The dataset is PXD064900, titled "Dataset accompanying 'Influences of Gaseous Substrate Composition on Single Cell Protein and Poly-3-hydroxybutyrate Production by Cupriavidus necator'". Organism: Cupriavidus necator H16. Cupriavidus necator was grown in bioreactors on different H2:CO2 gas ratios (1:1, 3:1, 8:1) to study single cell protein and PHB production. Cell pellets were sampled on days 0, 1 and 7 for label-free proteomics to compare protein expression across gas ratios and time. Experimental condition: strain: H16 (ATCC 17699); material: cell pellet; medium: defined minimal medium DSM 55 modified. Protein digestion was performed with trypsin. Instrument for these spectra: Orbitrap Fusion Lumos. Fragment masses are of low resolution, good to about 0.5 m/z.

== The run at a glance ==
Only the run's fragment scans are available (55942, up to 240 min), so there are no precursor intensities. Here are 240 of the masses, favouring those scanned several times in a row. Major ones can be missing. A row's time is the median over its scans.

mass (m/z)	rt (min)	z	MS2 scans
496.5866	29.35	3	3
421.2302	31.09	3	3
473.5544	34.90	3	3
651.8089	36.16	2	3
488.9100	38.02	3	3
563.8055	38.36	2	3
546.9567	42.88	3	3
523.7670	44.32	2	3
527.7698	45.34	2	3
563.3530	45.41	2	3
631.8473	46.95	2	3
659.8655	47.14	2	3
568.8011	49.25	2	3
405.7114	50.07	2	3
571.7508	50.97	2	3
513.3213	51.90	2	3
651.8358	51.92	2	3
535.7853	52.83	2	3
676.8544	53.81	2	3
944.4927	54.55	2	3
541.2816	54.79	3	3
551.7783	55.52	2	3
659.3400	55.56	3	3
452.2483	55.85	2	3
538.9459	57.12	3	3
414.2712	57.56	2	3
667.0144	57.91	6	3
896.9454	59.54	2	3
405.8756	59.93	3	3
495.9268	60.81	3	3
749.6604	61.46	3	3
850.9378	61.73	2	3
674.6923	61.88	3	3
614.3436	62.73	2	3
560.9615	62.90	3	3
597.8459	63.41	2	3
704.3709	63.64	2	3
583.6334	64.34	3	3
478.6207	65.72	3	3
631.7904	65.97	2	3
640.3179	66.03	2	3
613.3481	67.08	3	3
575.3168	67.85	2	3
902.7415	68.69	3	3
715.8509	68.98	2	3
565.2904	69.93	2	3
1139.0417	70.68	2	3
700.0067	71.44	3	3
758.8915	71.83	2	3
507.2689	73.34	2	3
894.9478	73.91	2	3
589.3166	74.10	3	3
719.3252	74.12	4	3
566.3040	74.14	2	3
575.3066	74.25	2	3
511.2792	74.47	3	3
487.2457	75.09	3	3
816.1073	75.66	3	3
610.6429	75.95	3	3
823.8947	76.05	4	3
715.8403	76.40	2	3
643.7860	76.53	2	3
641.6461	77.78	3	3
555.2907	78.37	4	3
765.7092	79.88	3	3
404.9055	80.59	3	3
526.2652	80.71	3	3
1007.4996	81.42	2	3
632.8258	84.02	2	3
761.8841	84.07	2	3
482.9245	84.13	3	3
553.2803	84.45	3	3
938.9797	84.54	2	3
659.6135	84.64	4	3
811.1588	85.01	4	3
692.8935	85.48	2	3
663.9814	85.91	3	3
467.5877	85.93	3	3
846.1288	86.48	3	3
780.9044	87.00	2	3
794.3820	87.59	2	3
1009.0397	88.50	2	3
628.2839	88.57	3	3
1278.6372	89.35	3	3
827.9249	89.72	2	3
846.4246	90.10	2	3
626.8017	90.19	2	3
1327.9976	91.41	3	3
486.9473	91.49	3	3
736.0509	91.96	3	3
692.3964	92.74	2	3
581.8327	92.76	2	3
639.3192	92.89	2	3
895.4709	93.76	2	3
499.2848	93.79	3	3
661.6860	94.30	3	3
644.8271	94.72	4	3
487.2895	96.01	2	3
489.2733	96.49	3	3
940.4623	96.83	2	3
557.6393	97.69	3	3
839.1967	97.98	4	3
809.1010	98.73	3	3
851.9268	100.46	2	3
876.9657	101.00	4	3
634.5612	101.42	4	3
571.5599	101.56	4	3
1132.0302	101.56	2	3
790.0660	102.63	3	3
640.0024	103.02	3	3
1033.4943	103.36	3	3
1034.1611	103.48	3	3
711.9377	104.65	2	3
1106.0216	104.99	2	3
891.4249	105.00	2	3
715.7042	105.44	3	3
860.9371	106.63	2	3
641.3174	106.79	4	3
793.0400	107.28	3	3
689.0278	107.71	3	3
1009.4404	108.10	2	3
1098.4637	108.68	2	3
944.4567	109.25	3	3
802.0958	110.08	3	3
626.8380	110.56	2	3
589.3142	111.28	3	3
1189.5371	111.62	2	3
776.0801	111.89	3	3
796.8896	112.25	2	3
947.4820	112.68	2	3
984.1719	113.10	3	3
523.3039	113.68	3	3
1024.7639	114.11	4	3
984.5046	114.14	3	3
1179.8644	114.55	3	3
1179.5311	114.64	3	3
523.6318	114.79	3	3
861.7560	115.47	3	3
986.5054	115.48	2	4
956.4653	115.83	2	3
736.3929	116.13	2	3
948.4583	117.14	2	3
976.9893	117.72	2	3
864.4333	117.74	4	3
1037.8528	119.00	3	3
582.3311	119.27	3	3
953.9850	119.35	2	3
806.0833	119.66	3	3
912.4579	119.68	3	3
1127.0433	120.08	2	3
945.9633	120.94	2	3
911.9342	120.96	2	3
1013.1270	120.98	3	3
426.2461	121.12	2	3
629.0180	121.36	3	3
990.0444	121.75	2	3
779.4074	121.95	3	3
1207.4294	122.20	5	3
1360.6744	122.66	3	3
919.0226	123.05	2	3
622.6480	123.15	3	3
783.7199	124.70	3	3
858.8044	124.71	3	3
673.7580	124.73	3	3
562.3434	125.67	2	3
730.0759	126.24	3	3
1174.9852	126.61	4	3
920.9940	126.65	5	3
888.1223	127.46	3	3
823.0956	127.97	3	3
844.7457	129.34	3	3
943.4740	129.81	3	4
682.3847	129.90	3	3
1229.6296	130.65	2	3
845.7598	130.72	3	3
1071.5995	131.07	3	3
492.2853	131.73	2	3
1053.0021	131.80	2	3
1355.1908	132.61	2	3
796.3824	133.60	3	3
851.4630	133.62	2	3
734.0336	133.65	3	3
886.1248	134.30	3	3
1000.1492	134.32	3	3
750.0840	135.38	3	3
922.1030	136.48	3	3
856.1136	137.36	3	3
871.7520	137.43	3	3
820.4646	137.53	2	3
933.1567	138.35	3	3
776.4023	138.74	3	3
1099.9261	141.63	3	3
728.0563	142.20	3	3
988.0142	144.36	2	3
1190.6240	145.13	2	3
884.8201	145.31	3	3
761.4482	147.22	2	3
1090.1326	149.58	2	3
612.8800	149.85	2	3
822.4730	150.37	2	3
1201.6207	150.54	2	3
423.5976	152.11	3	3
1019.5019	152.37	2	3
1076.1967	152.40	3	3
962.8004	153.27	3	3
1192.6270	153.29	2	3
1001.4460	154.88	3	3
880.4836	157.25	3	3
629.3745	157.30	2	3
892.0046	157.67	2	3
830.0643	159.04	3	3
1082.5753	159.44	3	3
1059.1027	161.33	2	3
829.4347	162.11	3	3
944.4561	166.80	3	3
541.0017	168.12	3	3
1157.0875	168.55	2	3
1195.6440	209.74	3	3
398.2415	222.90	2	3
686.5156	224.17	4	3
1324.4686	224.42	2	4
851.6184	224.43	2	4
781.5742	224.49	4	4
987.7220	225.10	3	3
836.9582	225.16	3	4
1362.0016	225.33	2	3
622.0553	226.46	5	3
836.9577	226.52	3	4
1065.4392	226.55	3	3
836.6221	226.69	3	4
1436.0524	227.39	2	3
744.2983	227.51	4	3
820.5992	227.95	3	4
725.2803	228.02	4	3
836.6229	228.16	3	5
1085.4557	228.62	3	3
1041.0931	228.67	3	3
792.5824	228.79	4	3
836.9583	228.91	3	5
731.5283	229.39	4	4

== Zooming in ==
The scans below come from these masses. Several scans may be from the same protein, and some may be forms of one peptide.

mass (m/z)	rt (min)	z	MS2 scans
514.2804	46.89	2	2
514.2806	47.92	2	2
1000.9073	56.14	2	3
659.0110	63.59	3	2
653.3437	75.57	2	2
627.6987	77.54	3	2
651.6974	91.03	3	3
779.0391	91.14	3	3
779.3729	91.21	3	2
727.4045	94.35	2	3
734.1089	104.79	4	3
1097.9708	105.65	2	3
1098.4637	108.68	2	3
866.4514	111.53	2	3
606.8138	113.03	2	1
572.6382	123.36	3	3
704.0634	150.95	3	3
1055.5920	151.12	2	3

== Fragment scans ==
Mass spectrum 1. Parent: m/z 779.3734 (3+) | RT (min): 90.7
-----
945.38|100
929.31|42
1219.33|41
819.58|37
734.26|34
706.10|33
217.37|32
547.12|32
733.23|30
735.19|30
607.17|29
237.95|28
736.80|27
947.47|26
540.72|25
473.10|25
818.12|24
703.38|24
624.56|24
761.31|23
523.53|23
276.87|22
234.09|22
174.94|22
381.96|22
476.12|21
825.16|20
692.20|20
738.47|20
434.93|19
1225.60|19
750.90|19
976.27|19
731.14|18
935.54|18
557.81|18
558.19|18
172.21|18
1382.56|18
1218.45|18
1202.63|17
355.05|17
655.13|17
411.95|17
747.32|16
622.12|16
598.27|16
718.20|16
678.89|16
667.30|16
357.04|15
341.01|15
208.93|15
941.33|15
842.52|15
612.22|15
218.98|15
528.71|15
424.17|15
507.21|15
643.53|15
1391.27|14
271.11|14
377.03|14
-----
Identified fragments:
174.94  y(1)+
218.98  b(2)+
381.96  b(3)+
473.10  y(9)++
476.12  y(4)+
547.12  y(5)+
706.10  y(20)+++
731.14  b(6)+
733.23  y(7)+
929.31  y(18)++
945.38  y(9)+
1218.45  b(11)+
Hits: {"AM[+15.9949]YPDHPYGVAATPDSVASITR at M+1": 0.99}
From: Insulinase family protein (H16_A0365, Q0KEQ5)

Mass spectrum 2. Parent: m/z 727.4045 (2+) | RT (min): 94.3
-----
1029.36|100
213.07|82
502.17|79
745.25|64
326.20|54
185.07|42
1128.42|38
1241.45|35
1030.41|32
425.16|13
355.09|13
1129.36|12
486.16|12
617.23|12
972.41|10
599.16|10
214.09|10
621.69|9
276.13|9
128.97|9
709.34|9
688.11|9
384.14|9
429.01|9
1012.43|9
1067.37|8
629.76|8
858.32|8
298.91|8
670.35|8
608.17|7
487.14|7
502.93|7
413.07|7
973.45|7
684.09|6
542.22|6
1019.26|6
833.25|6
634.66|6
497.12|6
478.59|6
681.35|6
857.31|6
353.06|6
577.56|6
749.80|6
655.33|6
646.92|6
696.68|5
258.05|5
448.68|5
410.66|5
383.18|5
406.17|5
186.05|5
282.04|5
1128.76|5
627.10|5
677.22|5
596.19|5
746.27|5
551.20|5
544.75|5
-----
Identified fragments:
185.07  a(2)+
213.07  b(2)+
258.05  y(2)-H2O+
276.13  y(2)+
326.20  b(3)+
425.16  b(4)+
502.17  y(4)+
596.19  b(6)+
599.16  y(5)-H2O+
617.23  y(5)+
621.69  y(12)++
681.35  a(7)+
688.11  y(6)+
709.34  b(7)+
745.25  y(7)+
746.27  y(7)+ 13C
858.32  y(8)+
972.41  y(9)+
973.45  y(9)+ 13C
1012.43  y(10)-NH3+
1029.36  y(10)+
1030.41  y(10)+ 13C
1128.42  y(11)+
1241.45  y(12)+
Hits: {"VILVGNLGADPETR": 0.99}
From: Single-stranded DNA-binding protein (ssb, A0A367PKY3)

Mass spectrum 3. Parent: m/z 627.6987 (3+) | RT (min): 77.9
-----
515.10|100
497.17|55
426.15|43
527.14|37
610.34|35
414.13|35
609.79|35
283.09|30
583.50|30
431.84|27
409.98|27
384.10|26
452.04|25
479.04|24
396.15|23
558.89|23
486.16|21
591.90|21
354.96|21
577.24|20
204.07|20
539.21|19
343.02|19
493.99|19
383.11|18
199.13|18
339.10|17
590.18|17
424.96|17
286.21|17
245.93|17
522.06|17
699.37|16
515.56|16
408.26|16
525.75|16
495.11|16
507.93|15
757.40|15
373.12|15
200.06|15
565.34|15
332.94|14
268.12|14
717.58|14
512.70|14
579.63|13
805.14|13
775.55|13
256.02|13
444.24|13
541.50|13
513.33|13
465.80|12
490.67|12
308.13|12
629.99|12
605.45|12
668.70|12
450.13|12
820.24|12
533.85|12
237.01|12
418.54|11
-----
Identified fragments: -
Hits: unknown

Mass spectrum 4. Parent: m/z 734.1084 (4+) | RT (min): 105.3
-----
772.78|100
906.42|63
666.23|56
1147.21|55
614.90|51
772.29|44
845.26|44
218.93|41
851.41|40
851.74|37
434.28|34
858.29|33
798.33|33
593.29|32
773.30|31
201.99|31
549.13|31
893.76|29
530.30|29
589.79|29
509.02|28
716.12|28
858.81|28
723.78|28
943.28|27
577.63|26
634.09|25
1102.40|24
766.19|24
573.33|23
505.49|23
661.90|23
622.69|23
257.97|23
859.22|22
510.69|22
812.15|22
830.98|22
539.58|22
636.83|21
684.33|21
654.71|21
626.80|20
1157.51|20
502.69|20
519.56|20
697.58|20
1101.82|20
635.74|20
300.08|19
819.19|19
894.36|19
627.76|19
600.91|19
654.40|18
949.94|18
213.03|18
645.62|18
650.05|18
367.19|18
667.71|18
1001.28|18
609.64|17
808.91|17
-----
Identified fragments:
218.93  b(2)+
549.13  y(15)+++
573.33  y(10)++
609.64  b(11)++
666.23  y(12)++
723.78  y(13)++
772.78  y(14)++
819.19  y(23)+++
845.26  b(16)++
851.41  y(24)+++
858.29  y(16)++
893.76  y(17)++
943.28  y(18)++
1102.40  y(21)++
1147.21  b(10)+
Hits: {"AM[+15.9949]YPDHPYGVAATPDSVASITRDDIVR": 0.99}
From: Insulinase family protein (H16_A0365, Q0KEQ5)

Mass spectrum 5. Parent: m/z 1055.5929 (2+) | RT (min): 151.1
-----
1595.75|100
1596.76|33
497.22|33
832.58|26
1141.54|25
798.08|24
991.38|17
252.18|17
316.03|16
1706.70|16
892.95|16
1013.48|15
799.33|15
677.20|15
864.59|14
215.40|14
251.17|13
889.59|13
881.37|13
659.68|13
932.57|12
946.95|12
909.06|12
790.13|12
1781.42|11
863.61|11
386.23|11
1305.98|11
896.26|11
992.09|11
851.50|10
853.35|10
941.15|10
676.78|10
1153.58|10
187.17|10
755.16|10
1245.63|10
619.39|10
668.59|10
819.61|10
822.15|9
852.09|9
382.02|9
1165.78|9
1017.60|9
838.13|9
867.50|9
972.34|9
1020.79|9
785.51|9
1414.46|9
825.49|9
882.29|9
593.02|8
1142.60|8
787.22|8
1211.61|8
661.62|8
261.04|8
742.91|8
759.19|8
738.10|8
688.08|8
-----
Identified fragments:
316.03  b(3)+
497.22  b(5)-H2O+
1013.48  y(10)+
1141.54  y(11)+
1142.60  y(11)+ 13C
1595.75  y(15)+
1596.76  y(15)+ 13C
Hits: {"TLTAQPELDQSVALAAQLIK": 0.90}
From: Insulinase family protein (H16_A0365, Q0KEQ5)

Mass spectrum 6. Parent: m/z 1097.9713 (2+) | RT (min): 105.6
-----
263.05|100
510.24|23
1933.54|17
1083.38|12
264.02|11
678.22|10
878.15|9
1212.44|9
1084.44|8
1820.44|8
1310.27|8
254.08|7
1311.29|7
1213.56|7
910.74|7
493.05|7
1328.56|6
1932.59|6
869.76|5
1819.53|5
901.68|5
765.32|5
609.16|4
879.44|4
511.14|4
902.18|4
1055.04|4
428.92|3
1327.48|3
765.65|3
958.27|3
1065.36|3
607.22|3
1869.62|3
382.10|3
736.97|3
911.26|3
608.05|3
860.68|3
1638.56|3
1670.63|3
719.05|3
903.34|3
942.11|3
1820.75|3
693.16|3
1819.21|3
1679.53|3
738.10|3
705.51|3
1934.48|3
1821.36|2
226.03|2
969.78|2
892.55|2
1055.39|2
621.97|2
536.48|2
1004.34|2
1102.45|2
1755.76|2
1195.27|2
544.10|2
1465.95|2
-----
Identified fragments:
226.03  a(2)+
254.08  b(2)+
263.05  y(2)+
382.10  b(3)+
493.05  b(4)-NH3+
510.24  b(4)+
511.14  b(4)+ 13C
607.22  b(5)+
678.22  b(6)+
765.32  b(7)+
879.44  b(8)+
1055.39  a(10)+
1065.36  b(10)-H2O+
1083.38  b(10)+
1084.44  b(10)+ 13C
1212.44  b(11)+
1213.56  b(11)+ 13C
1327.48  b(12)+
1819.53  b(16)+
1932.59  b(17)+
Hits: {"RPQQPASNGFEDM[+15.9949]DDDIPF": 0.99}
From: Single-stranded DNA-binding protein (ssb, A0A367PKY3)

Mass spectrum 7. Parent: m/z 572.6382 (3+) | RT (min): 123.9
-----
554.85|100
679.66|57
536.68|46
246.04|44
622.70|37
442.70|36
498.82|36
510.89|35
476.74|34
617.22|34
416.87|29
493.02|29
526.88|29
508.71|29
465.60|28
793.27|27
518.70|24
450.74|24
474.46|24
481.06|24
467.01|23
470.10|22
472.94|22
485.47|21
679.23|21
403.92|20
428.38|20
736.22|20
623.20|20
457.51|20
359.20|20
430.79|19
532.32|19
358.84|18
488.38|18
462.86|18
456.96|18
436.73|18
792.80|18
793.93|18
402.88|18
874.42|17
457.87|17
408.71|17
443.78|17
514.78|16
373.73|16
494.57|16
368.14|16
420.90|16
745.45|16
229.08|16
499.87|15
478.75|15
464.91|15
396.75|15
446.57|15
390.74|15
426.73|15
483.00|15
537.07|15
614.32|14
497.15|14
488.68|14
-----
Identified fragments:
229.08  y(2)-NH3+ or b(2)-NH3+
246.04  y(2)+ or b(2)+
359.20  y(3)+ or b(3)+
488.38  y(4)+
617.22  y(5)+
622.70  y(10)++
679.23  b(11)++ or y(11)++
736.22  y(12)++ or b(12)++
745.45  y(6)+
792.80  y(13)++
874.42  y(7)+
Hits: {"MNIIEQIEKEEIAR": 0.99}
From: Large ribosomal subunit protein bL19 (rplS, Q0KD78)

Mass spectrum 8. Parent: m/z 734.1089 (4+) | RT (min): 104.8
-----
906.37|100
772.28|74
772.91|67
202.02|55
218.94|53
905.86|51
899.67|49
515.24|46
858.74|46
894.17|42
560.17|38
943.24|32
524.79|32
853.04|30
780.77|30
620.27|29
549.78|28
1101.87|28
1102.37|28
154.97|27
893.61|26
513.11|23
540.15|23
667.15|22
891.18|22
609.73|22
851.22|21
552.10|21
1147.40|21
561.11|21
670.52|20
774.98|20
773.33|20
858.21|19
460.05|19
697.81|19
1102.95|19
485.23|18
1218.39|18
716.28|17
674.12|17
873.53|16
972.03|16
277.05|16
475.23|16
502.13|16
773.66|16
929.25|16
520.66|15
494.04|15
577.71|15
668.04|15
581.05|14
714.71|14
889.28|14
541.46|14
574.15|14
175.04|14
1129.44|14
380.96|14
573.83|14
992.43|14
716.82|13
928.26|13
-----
The same precursor as scan 4. The peaks in common include scan 4's b(2)+, b(10)+, b(11)++, y(14)++, y(16)++, y(17)++, y(18)++ and y(21)++.
Identified fragments:
175.04  y(1)+
218.94  b(2)+
485.23  y(4)-NH3+
502.13  y(4)+
515.24  y(14)+++
524.79  b(9)++
574.15  b(10)++
609.73  b(11)++
772.28  y(14)++
858.74  y(16)++
894.17  y(17)++
905.86  y(25)+++
943.24  y(18)++
972.03  y(19)++
1102.37  y(21)++
1129.44  b(10)-H2O+
1147.40  b(10)+
1218.39  b(11)+
Hits: {"AM[+15.9949]YPDHPYGVAATPDSVASITRDDIVR": 0.99}
From: Insulinase family protein (H16_A0365, Q0KEQ5)

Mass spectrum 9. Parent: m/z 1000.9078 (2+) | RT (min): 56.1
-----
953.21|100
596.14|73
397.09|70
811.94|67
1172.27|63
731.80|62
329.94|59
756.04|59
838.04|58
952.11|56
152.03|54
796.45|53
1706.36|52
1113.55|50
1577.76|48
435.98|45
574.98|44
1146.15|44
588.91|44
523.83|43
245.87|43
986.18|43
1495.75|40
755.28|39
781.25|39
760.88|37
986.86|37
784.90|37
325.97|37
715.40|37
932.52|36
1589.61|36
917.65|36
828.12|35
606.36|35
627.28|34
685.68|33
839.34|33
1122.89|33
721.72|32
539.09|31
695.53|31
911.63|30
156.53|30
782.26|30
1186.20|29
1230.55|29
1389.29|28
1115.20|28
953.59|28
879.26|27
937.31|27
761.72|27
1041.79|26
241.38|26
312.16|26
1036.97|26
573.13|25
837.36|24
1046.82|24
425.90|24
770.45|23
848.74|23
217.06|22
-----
Identified fragments:
539.09  y(5)+
596.14  y(6)+
781.25  y(9)+
838.04  y(10)+
937.31  y(24)++
952.11  y(12)+
1115.20  y(13)+
1172.27  y(14)+
Hits: {"QGGGGGGGDEGGYGGGAGGGGGYSR": 0.90}
From: Single-stranded DNA-binding protein (ssb, A0A367PKY3)

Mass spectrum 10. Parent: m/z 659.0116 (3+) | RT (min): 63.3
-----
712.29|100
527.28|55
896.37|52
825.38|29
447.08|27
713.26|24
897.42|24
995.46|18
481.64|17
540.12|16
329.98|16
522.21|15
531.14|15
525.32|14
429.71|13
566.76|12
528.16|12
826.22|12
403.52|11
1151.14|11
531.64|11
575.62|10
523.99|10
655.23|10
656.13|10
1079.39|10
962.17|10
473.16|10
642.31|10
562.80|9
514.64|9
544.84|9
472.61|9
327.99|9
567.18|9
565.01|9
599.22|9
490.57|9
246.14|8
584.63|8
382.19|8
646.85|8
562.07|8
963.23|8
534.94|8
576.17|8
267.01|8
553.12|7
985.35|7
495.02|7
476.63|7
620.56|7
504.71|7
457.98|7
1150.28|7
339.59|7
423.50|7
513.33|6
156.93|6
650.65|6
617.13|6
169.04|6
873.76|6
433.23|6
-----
Identified fragments:
156.93  y(1)-H2O+
246.14  y(2)+
339.59  b(6)++
382.19  b(3)+
403.52  b(7)++
447.08  b(8)++
481.64  b(9)-H2O++
490.57  b(9)++
527.28  y(5)+
528.16  y(5)+ 13C
531.14  b(10)-H2O++
540.12  b(10)++
566.76  b(11)-H2O++
575.62  b(11)++
655.23  y(6)+
712.29  y(7)+
825.38  y(8)+
826.22  y(8)+ 13C
896.37  y(9)+
897.42  y(9)+ 13C
995.46  y(10)+
1079.39  b(10)+
1150.28  b(11)+
Hits: {"M[+15.9949]PHPAQQSSVAIGQPAIAR": 0.99}
From: Insulinase family protein (H16_A0365, Q0KEQ5)

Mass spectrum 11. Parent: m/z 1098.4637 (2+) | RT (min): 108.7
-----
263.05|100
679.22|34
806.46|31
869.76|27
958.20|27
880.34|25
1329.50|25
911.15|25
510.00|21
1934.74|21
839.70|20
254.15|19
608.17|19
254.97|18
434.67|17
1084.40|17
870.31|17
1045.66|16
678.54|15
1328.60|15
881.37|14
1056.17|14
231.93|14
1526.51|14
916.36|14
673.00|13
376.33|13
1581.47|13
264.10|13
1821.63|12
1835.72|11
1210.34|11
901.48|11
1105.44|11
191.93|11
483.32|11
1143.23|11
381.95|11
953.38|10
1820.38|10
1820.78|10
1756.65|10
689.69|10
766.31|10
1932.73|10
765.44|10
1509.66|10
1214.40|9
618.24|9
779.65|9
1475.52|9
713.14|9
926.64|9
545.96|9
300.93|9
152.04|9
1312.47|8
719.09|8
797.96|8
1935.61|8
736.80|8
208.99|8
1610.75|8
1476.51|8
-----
Against scan 6, this peptide measures about 0.98 Da heavier. Shared peaks include that scan's b(2)+, b(3)+, b(4)+, b(6)+, b(7)+ and y(2)+.
Identified fragments:
254.15  b(2)+
263.05  y(2)+
376.33  y(3)+
381.95  b(3)+
510.00  b(4)+
678.54  b(6)+
765.44  b(7)+
880.34  b(8)+
881.37  b(8)+ 13C
1084.40  b(10)+
1328.60  b(12)+
1475.52  b(13)+
1476.51  b(13)+ 13C
1820.78  b(16)+
1821.63  b(16)+ 13C
Hits: {"RPQQPASN[+0.9840]GFEDM[+15.9949]DDDIPF": 0.95}
From: Single-stranded DNA-binding protein (ssb, A0A367PKY3)

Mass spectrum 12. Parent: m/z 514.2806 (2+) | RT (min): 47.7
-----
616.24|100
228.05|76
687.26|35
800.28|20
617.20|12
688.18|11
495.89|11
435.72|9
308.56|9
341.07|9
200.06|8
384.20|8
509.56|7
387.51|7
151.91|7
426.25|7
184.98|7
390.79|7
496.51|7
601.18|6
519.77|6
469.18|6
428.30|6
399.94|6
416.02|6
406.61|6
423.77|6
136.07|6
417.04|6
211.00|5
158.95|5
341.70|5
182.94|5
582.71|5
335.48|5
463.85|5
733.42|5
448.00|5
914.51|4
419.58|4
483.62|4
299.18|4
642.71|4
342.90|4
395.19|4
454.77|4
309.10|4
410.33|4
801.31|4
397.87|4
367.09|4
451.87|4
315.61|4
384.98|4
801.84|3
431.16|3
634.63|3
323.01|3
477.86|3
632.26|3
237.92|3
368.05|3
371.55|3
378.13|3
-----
Identified fragments:
200.06  a(2)+
211.00  b(2)-NH3+
228.05  b(2)+
308.56  y(5)++
341.07  b(3)+
384.20  a(4)+
395.19  b(4)-NH3+
616.24  y(5)+
617.20  y(5)+ 13C
687.26  y(6)+
688.18  y(6)+ 13C
800.28  y(7)+
801.31  y(7)+ 13C
Hits: {"LNIAPSEQR": 0.99}
From: Insulinase family protein (H16_A0365, Q0KEQ5)

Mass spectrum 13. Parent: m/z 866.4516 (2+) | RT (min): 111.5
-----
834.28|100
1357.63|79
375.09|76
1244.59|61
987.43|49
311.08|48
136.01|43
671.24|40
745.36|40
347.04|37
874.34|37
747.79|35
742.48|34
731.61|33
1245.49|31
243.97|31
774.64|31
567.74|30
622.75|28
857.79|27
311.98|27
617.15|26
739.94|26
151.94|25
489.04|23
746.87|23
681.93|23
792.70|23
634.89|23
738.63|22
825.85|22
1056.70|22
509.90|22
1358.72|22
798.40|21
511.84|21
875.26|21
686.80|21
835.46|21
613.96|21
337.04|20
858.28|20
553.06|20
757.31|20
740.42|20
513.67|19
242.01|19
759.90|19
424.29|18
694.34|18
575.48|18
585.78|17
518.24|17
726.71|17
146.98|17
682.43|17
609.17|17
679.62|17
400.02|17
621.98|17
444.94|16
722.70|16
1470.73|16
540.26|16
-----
Identified fragments:
243.97  b(2)-H2O+
347.04  a(3)+
375.09  b(3)+
617.15  b(5)+ or y(5)+
622.75  y(10)++ or b(10)++
745.36  y(6)+
858.28  b(7)+
874.34  y(7)+
875.26  y(7)+ 13C
987.43  y(8)+
1244.59  y(10)+
1245.49  y(10)+ 13C
1357.63  y(11)+
1358.72  y(11)+ 13C
1470.73  y(12)+
Hits: {"M[+15.9949]NIIEQIEKEEIAR": 0.99}
From: Large ribosomal subunit protein bL19 (rplS, Q0KD78)

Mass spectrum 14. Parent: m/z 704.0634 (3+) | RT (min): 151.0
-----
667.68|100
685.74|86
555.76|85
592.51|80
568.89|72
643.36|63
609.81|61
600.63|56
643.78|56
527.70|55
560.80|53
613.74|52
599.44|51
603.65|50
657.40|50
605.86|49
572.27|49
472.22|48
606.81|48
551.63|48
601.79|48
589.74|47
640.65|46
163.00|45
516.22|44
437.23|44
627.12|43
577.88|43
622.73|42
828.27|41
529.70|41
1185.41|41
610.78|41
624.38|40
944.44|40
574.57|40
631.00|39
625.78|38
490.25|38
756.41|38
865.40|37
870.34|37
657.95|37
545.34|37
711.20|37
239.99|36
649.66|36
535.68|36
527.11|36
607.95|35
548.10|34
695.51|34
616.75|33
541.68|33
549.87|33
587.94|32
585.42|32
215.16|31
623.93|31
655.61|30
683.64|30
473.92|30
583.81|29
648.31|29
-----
Identified fragments:
215.16  b(2)+
572.27  y(5)+
583.81  b(11)-H2O++
643.36  y(6)+
685.74  y(13)++
756.41  y(7)+
Hits: {"TLTAQPELDQSVALAAQLIK": 0.90}
From: Insulinase family protein (H16_A0365, Q0KEQ5)

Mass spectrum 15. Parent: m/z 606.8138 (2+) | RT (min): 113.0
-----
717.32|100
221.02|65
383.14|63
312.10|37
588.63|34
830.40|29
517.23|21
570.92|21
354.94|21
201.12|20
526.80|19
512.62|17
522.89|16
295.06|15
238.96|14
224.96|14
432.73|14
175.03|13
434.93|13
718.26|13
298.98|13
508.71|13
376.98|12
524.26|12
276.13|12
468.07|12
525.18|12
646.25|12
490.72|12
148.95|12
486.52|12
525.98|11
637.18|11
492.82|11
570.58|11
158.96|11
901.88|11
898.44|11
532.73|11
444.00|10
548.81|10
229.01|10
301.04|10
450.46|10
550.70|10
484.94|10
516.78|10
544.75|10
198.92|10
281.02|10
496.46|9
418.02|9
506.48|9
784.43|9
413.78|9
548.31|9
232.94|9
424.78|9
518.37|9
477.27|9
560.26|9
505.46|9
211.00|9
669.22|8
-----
Identified fragments:
175.03  y(1)+
276.13  y(2)+
295.06  b(3)-NH3+
312.10  b(3)+
383.14  b(4)+
517.23  y(4)+
518.37  y(4)+ 13C
646.25  y(5)+
717.32  y(6)+
718.26  y(6)+ 13C
830.40  y(7)+
Hits: {"[-17.0265]-QAEAIAEQLTR": 0.85}
From: Insulinase family protein (H16_A0365, Q0KEQ5)

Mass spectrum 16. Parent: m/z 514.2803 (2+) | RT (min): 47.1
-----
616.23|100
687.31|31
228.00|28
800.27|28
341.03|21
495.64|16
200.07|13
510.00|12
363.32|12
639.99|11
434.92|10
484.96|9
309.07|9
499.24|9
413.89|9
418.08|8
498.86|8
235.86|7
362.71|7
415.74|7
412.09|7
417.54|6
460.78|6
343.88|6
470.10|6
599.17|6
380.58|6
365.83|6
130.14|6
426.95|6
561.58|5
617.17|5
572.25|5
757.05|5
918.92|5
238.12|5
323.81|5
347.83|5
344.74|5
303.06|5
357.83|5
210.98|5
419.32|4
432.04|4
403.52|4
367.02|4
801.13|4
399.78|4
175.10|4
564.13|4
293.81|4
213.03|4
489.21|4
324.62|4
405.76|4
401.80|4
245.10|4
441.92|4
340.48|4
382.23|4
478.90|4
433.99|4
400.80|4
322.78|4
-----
The same precursor as scan 12. Recurring here: scan 12's b(2)+, b(3)+, y(5)+, y(6)+ and y(7)+.
Identified fragments:
175.10  y(1)+
200.07  a(2)+
210.98  b(2)-NH3+
228.00  b(2)+
303.06  y(2)+
309.07  y(5)++
341.03  b(3)+
412.09  b(4)+
432.04  y(3)+
599.17  y(5)-NH3+
616.23  y(5)+
617.17  y(5)+ 13C
687.31  y(6)+
800.27  y(7)+
801.13  y(7)+ 13C
Hits: {"LNIAPSEQR": 0.95}
From: Insulinase family protein (H16_A0365, Q0KEQ5)

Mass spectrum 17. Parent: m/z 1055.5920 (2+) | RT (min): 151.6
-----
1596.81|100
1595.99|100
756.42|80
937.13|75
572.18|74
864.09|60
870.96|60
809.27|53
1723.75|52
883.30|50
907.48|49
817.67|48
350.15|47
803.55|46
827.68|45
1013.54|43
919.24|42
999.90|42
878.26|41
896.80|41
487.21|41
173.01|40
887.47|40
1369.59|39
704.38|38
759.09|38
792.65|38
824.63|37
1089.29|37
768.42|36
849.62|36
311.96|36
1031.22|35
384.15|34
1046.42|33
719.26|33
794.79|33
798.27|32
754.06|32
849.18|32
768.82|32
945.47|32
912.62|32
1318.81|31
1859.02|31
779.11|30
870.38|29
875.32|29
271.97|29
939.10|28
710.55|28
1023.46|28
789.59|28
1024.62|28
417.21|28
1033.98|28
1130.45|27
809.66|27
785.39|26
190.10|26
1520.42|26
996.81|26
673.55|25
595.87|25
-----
Identified fragments:
572.18  y(5)+
756.42  y(7)+
789.59  y(15)-H2O++
798.27  y(15)++
827.68  y(8)+
1013.54  y(10)+
1046.42  precursor-H2O++
1369.59  y(13)+
1595.99  y(15)+
1596.81  y(15)+ 13C
1723.75  y(16)+
Hits: {"TLTAQPELDQSVALAAQLIK": 0.90}
From: Insulinase family protein (H16_A0365, Q0KEQ5)

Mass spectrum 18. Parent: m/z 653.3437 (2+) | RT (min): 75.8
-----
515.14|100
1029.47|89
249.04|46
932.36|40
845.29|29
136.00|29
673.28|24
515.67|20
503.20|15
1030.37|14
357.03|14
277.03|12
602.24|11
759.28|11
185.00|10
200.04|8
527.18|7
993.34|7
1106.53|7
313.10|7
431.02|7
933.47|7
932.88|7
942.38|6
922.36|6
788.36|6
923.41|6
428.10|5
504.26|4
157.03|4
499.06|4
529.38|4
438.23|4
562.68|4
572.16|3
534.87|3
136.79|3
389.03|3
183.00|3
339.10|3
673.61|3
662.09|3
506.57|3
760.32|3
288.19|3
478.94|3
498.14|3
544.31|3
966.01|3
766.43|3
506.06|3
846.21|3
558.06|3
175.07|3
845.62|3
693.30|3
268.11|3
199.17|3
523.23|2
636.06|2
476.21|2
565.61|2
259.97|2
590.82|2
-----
Identified fragments:
157.03  y(1)-H2O+
175.07  y(1)+
249.04  a(2)+
277.03  b(2)+
288.19  y(2)+
357.03  b(3)-NH3+
503.20  y(4)+
504.26  y(4)+ 13C
515.14  y(10)++
602.24  y(5)+
673.28  y(6)+
788.36  y(7)+
845.29  y(8)+
932.36  y(9)+
1029.47  y(10)+
1030.37  y(10)+ 13C
Hits: {"YLPSGDAVTNIR": 0.99}
From: Single-stranded DNA-binding protein (ssb, A0A367PKY3)

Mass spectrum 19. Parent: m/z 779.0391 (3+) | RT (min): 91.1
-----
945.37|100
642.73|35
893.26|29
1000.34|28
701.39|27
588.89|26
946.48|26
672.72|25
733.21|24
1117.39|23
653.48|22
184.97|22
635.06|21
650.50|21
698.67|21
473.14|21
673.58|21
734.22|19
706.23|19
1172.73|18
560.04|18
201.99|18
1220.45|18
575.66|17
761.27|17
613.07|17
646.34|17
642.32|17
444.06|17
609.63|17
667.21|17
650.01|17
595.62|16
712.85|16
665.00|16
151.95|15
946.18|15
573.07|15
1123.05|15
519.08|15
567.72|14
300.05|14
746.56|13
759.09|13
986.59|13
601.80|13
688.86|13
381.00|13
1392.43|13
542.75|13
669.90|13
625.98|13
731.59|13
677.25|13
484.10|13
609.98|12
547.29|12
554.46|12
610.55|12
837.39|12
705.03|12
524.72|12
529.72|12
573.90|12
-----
Compared with scan 8, this peptide measures about 598.31 Da lighter. Recurring here: that scan's b(9)++ and b(11)++. Shifted by that mass, divided by the ion's charge: scan 8's y(14)++ to 473.14 (y(9)++ here), y(19)++ to 672.72 (y(14)++ here).
Identified fragments:
473.14  y(9)++
524.72  b(9)++
547.29  y(5)+
609.63  b(11)++
646.34  y(6)+
672.72  y(14)++
733.21  y(7)+
945.37  y(9)+
946.18  y(9)+ 13C
1117.39  y(11)+
Hits: {"AM[+15.9949]YPDHPYGVAATPDSVASITR": 0.90}
From: Insulinase family protein (H16_A0365, Q0KEQ5)

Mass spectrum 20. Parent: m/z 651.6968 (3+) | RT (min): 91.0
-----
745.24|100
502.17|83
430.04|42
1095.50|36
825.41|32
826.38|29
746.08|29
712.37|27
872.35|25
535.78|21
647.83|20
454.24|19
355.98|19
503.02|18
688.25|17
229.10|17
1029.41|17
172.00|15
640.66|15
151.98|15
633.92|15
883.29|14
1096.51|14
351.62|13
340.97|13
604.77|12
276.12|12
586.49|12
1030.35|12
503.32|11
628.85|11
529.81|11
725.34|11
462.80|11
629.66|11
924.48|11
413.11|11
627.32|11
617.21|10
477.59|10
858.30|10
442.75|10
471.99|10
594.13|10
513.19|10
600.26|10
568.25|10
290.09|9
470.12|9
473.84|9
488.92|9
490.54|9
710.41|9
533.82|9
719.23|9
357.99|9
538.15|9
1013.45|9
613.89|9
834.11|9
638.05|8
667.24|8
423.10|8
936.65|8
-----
Against scan 2, this peptide measures about 499.27 Da heavier. The peaks in common include that scan's y(2)+, y(4)+, y(5)+, y(6)+, y(7)+, y(8)+ and y(10)+. Moved by the same mass: that scan's b(2)+ to 712.37 (b(7)+ here), b(3)+ to 825.41 (b(8)+ here), b(4)+ to 924.48 (b(9)+ here), b(6)+ to 1095.50 (b(11)+ here).
Identified fragments:
276.12  y(2)+
430.04  y(8)++
462.80  b(9)++
502.17  y(4)+
503.02  y(4)+ 13C
604.77  b(12)++
617.21  y(5)+
688.25  y(6)+
712.37  b(7)+
745.24  y(7)+
746.08  y(7)+ 13C
825.41  b(8)+
858.30  y(8)+
924.48  b(9)+
1029.41  y(10)+
1030.35  y(10)+ 13C
1095.50  b(11)+
1096.51  b(11)+ 13C
Hits: {"ASVNKVILVGNLGADPETR": 0.99}
From: Single-stranded DNA-binding protein (ssb, A0A367PKY3)

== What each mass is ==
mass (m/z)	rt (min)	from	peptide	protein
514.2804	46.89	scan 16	LNIAPSEQR	Insulinase family protein (Q0KEQ5)
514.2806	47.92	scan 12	LNIAPSEQR	Insulinase family protein (Q0KEQ5)
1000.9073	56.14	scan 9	QGGGGGGGDEGGYGGGAGGGGGYSR	ssb
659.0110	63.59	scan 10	M[+15.9949]PHPAQQSSVAIGQPAIAR	Insulinase family protein (Q0KEQ5)
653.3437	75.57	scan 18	YLPSGDAVTNIR	ssb
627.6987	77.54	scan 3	not assigned	-
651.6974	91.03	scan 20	ASVNKVILVGNLGADPETR	ssb
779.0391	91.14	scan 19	AM[+15.9949]YPDHPYGVAATPDSVASITR	Insulinase family protein (Q0KEQ5)
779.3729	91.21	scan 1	AM[+15.9949]YPDHPYGVAATPDSVASITR at M+1	Insulinase family protein (Q0KEQ5)
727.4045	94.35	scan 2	VILVGNLGADPETR	ssb
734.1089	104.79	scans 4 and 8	AM[+15.9949]YPDHPYGVAATPDSVASITRDDIVR	Insulinase family protein (Q0KEQ5)
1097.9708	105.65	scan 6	RPQQPASNGFEDM[+15.9949]DDDIPF	ssb
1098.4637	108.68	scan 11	RPQQPASN[+0.9840]GFEDM[+15.9949]DDDIPF	ssb
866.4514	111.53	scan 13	M[+15.9949]NIIEQIEKEEIAR	rplS
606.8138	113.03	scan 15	[-17.0265]-QAEAIAEQLTR	Insulinase family protein (Q0KEQ5)
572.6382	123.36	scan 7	MNIIEQIEKEEIAR	rplS
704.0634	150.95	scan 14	TLTAQPELDQSVALAAQLIK	Insulinase family protein (Q0KEQ5)
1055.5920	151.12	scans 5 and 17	TLTAQPELDQSVALAAQLIK	Insulinase family protein (Q0KEQ5)

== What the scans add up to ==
- Scans 1, 4, 5, 8, 10, 12, 14, 15, 16, 17 and 19: 6 peptides of Insulinase family protein (H16_A0365, Q0KEQ5). These scans cover residues 131-150, 188-214, 237-247 and 263-290 of its 460 residues.
- Scans 2, 6, 9, 11, 18 and 20: 5 peptides of Single-stranded DNA-binding protein (ssb, A0A367PKY3). These scans cover residues 2-32, 112-136 and 167-185 of its 185 residues.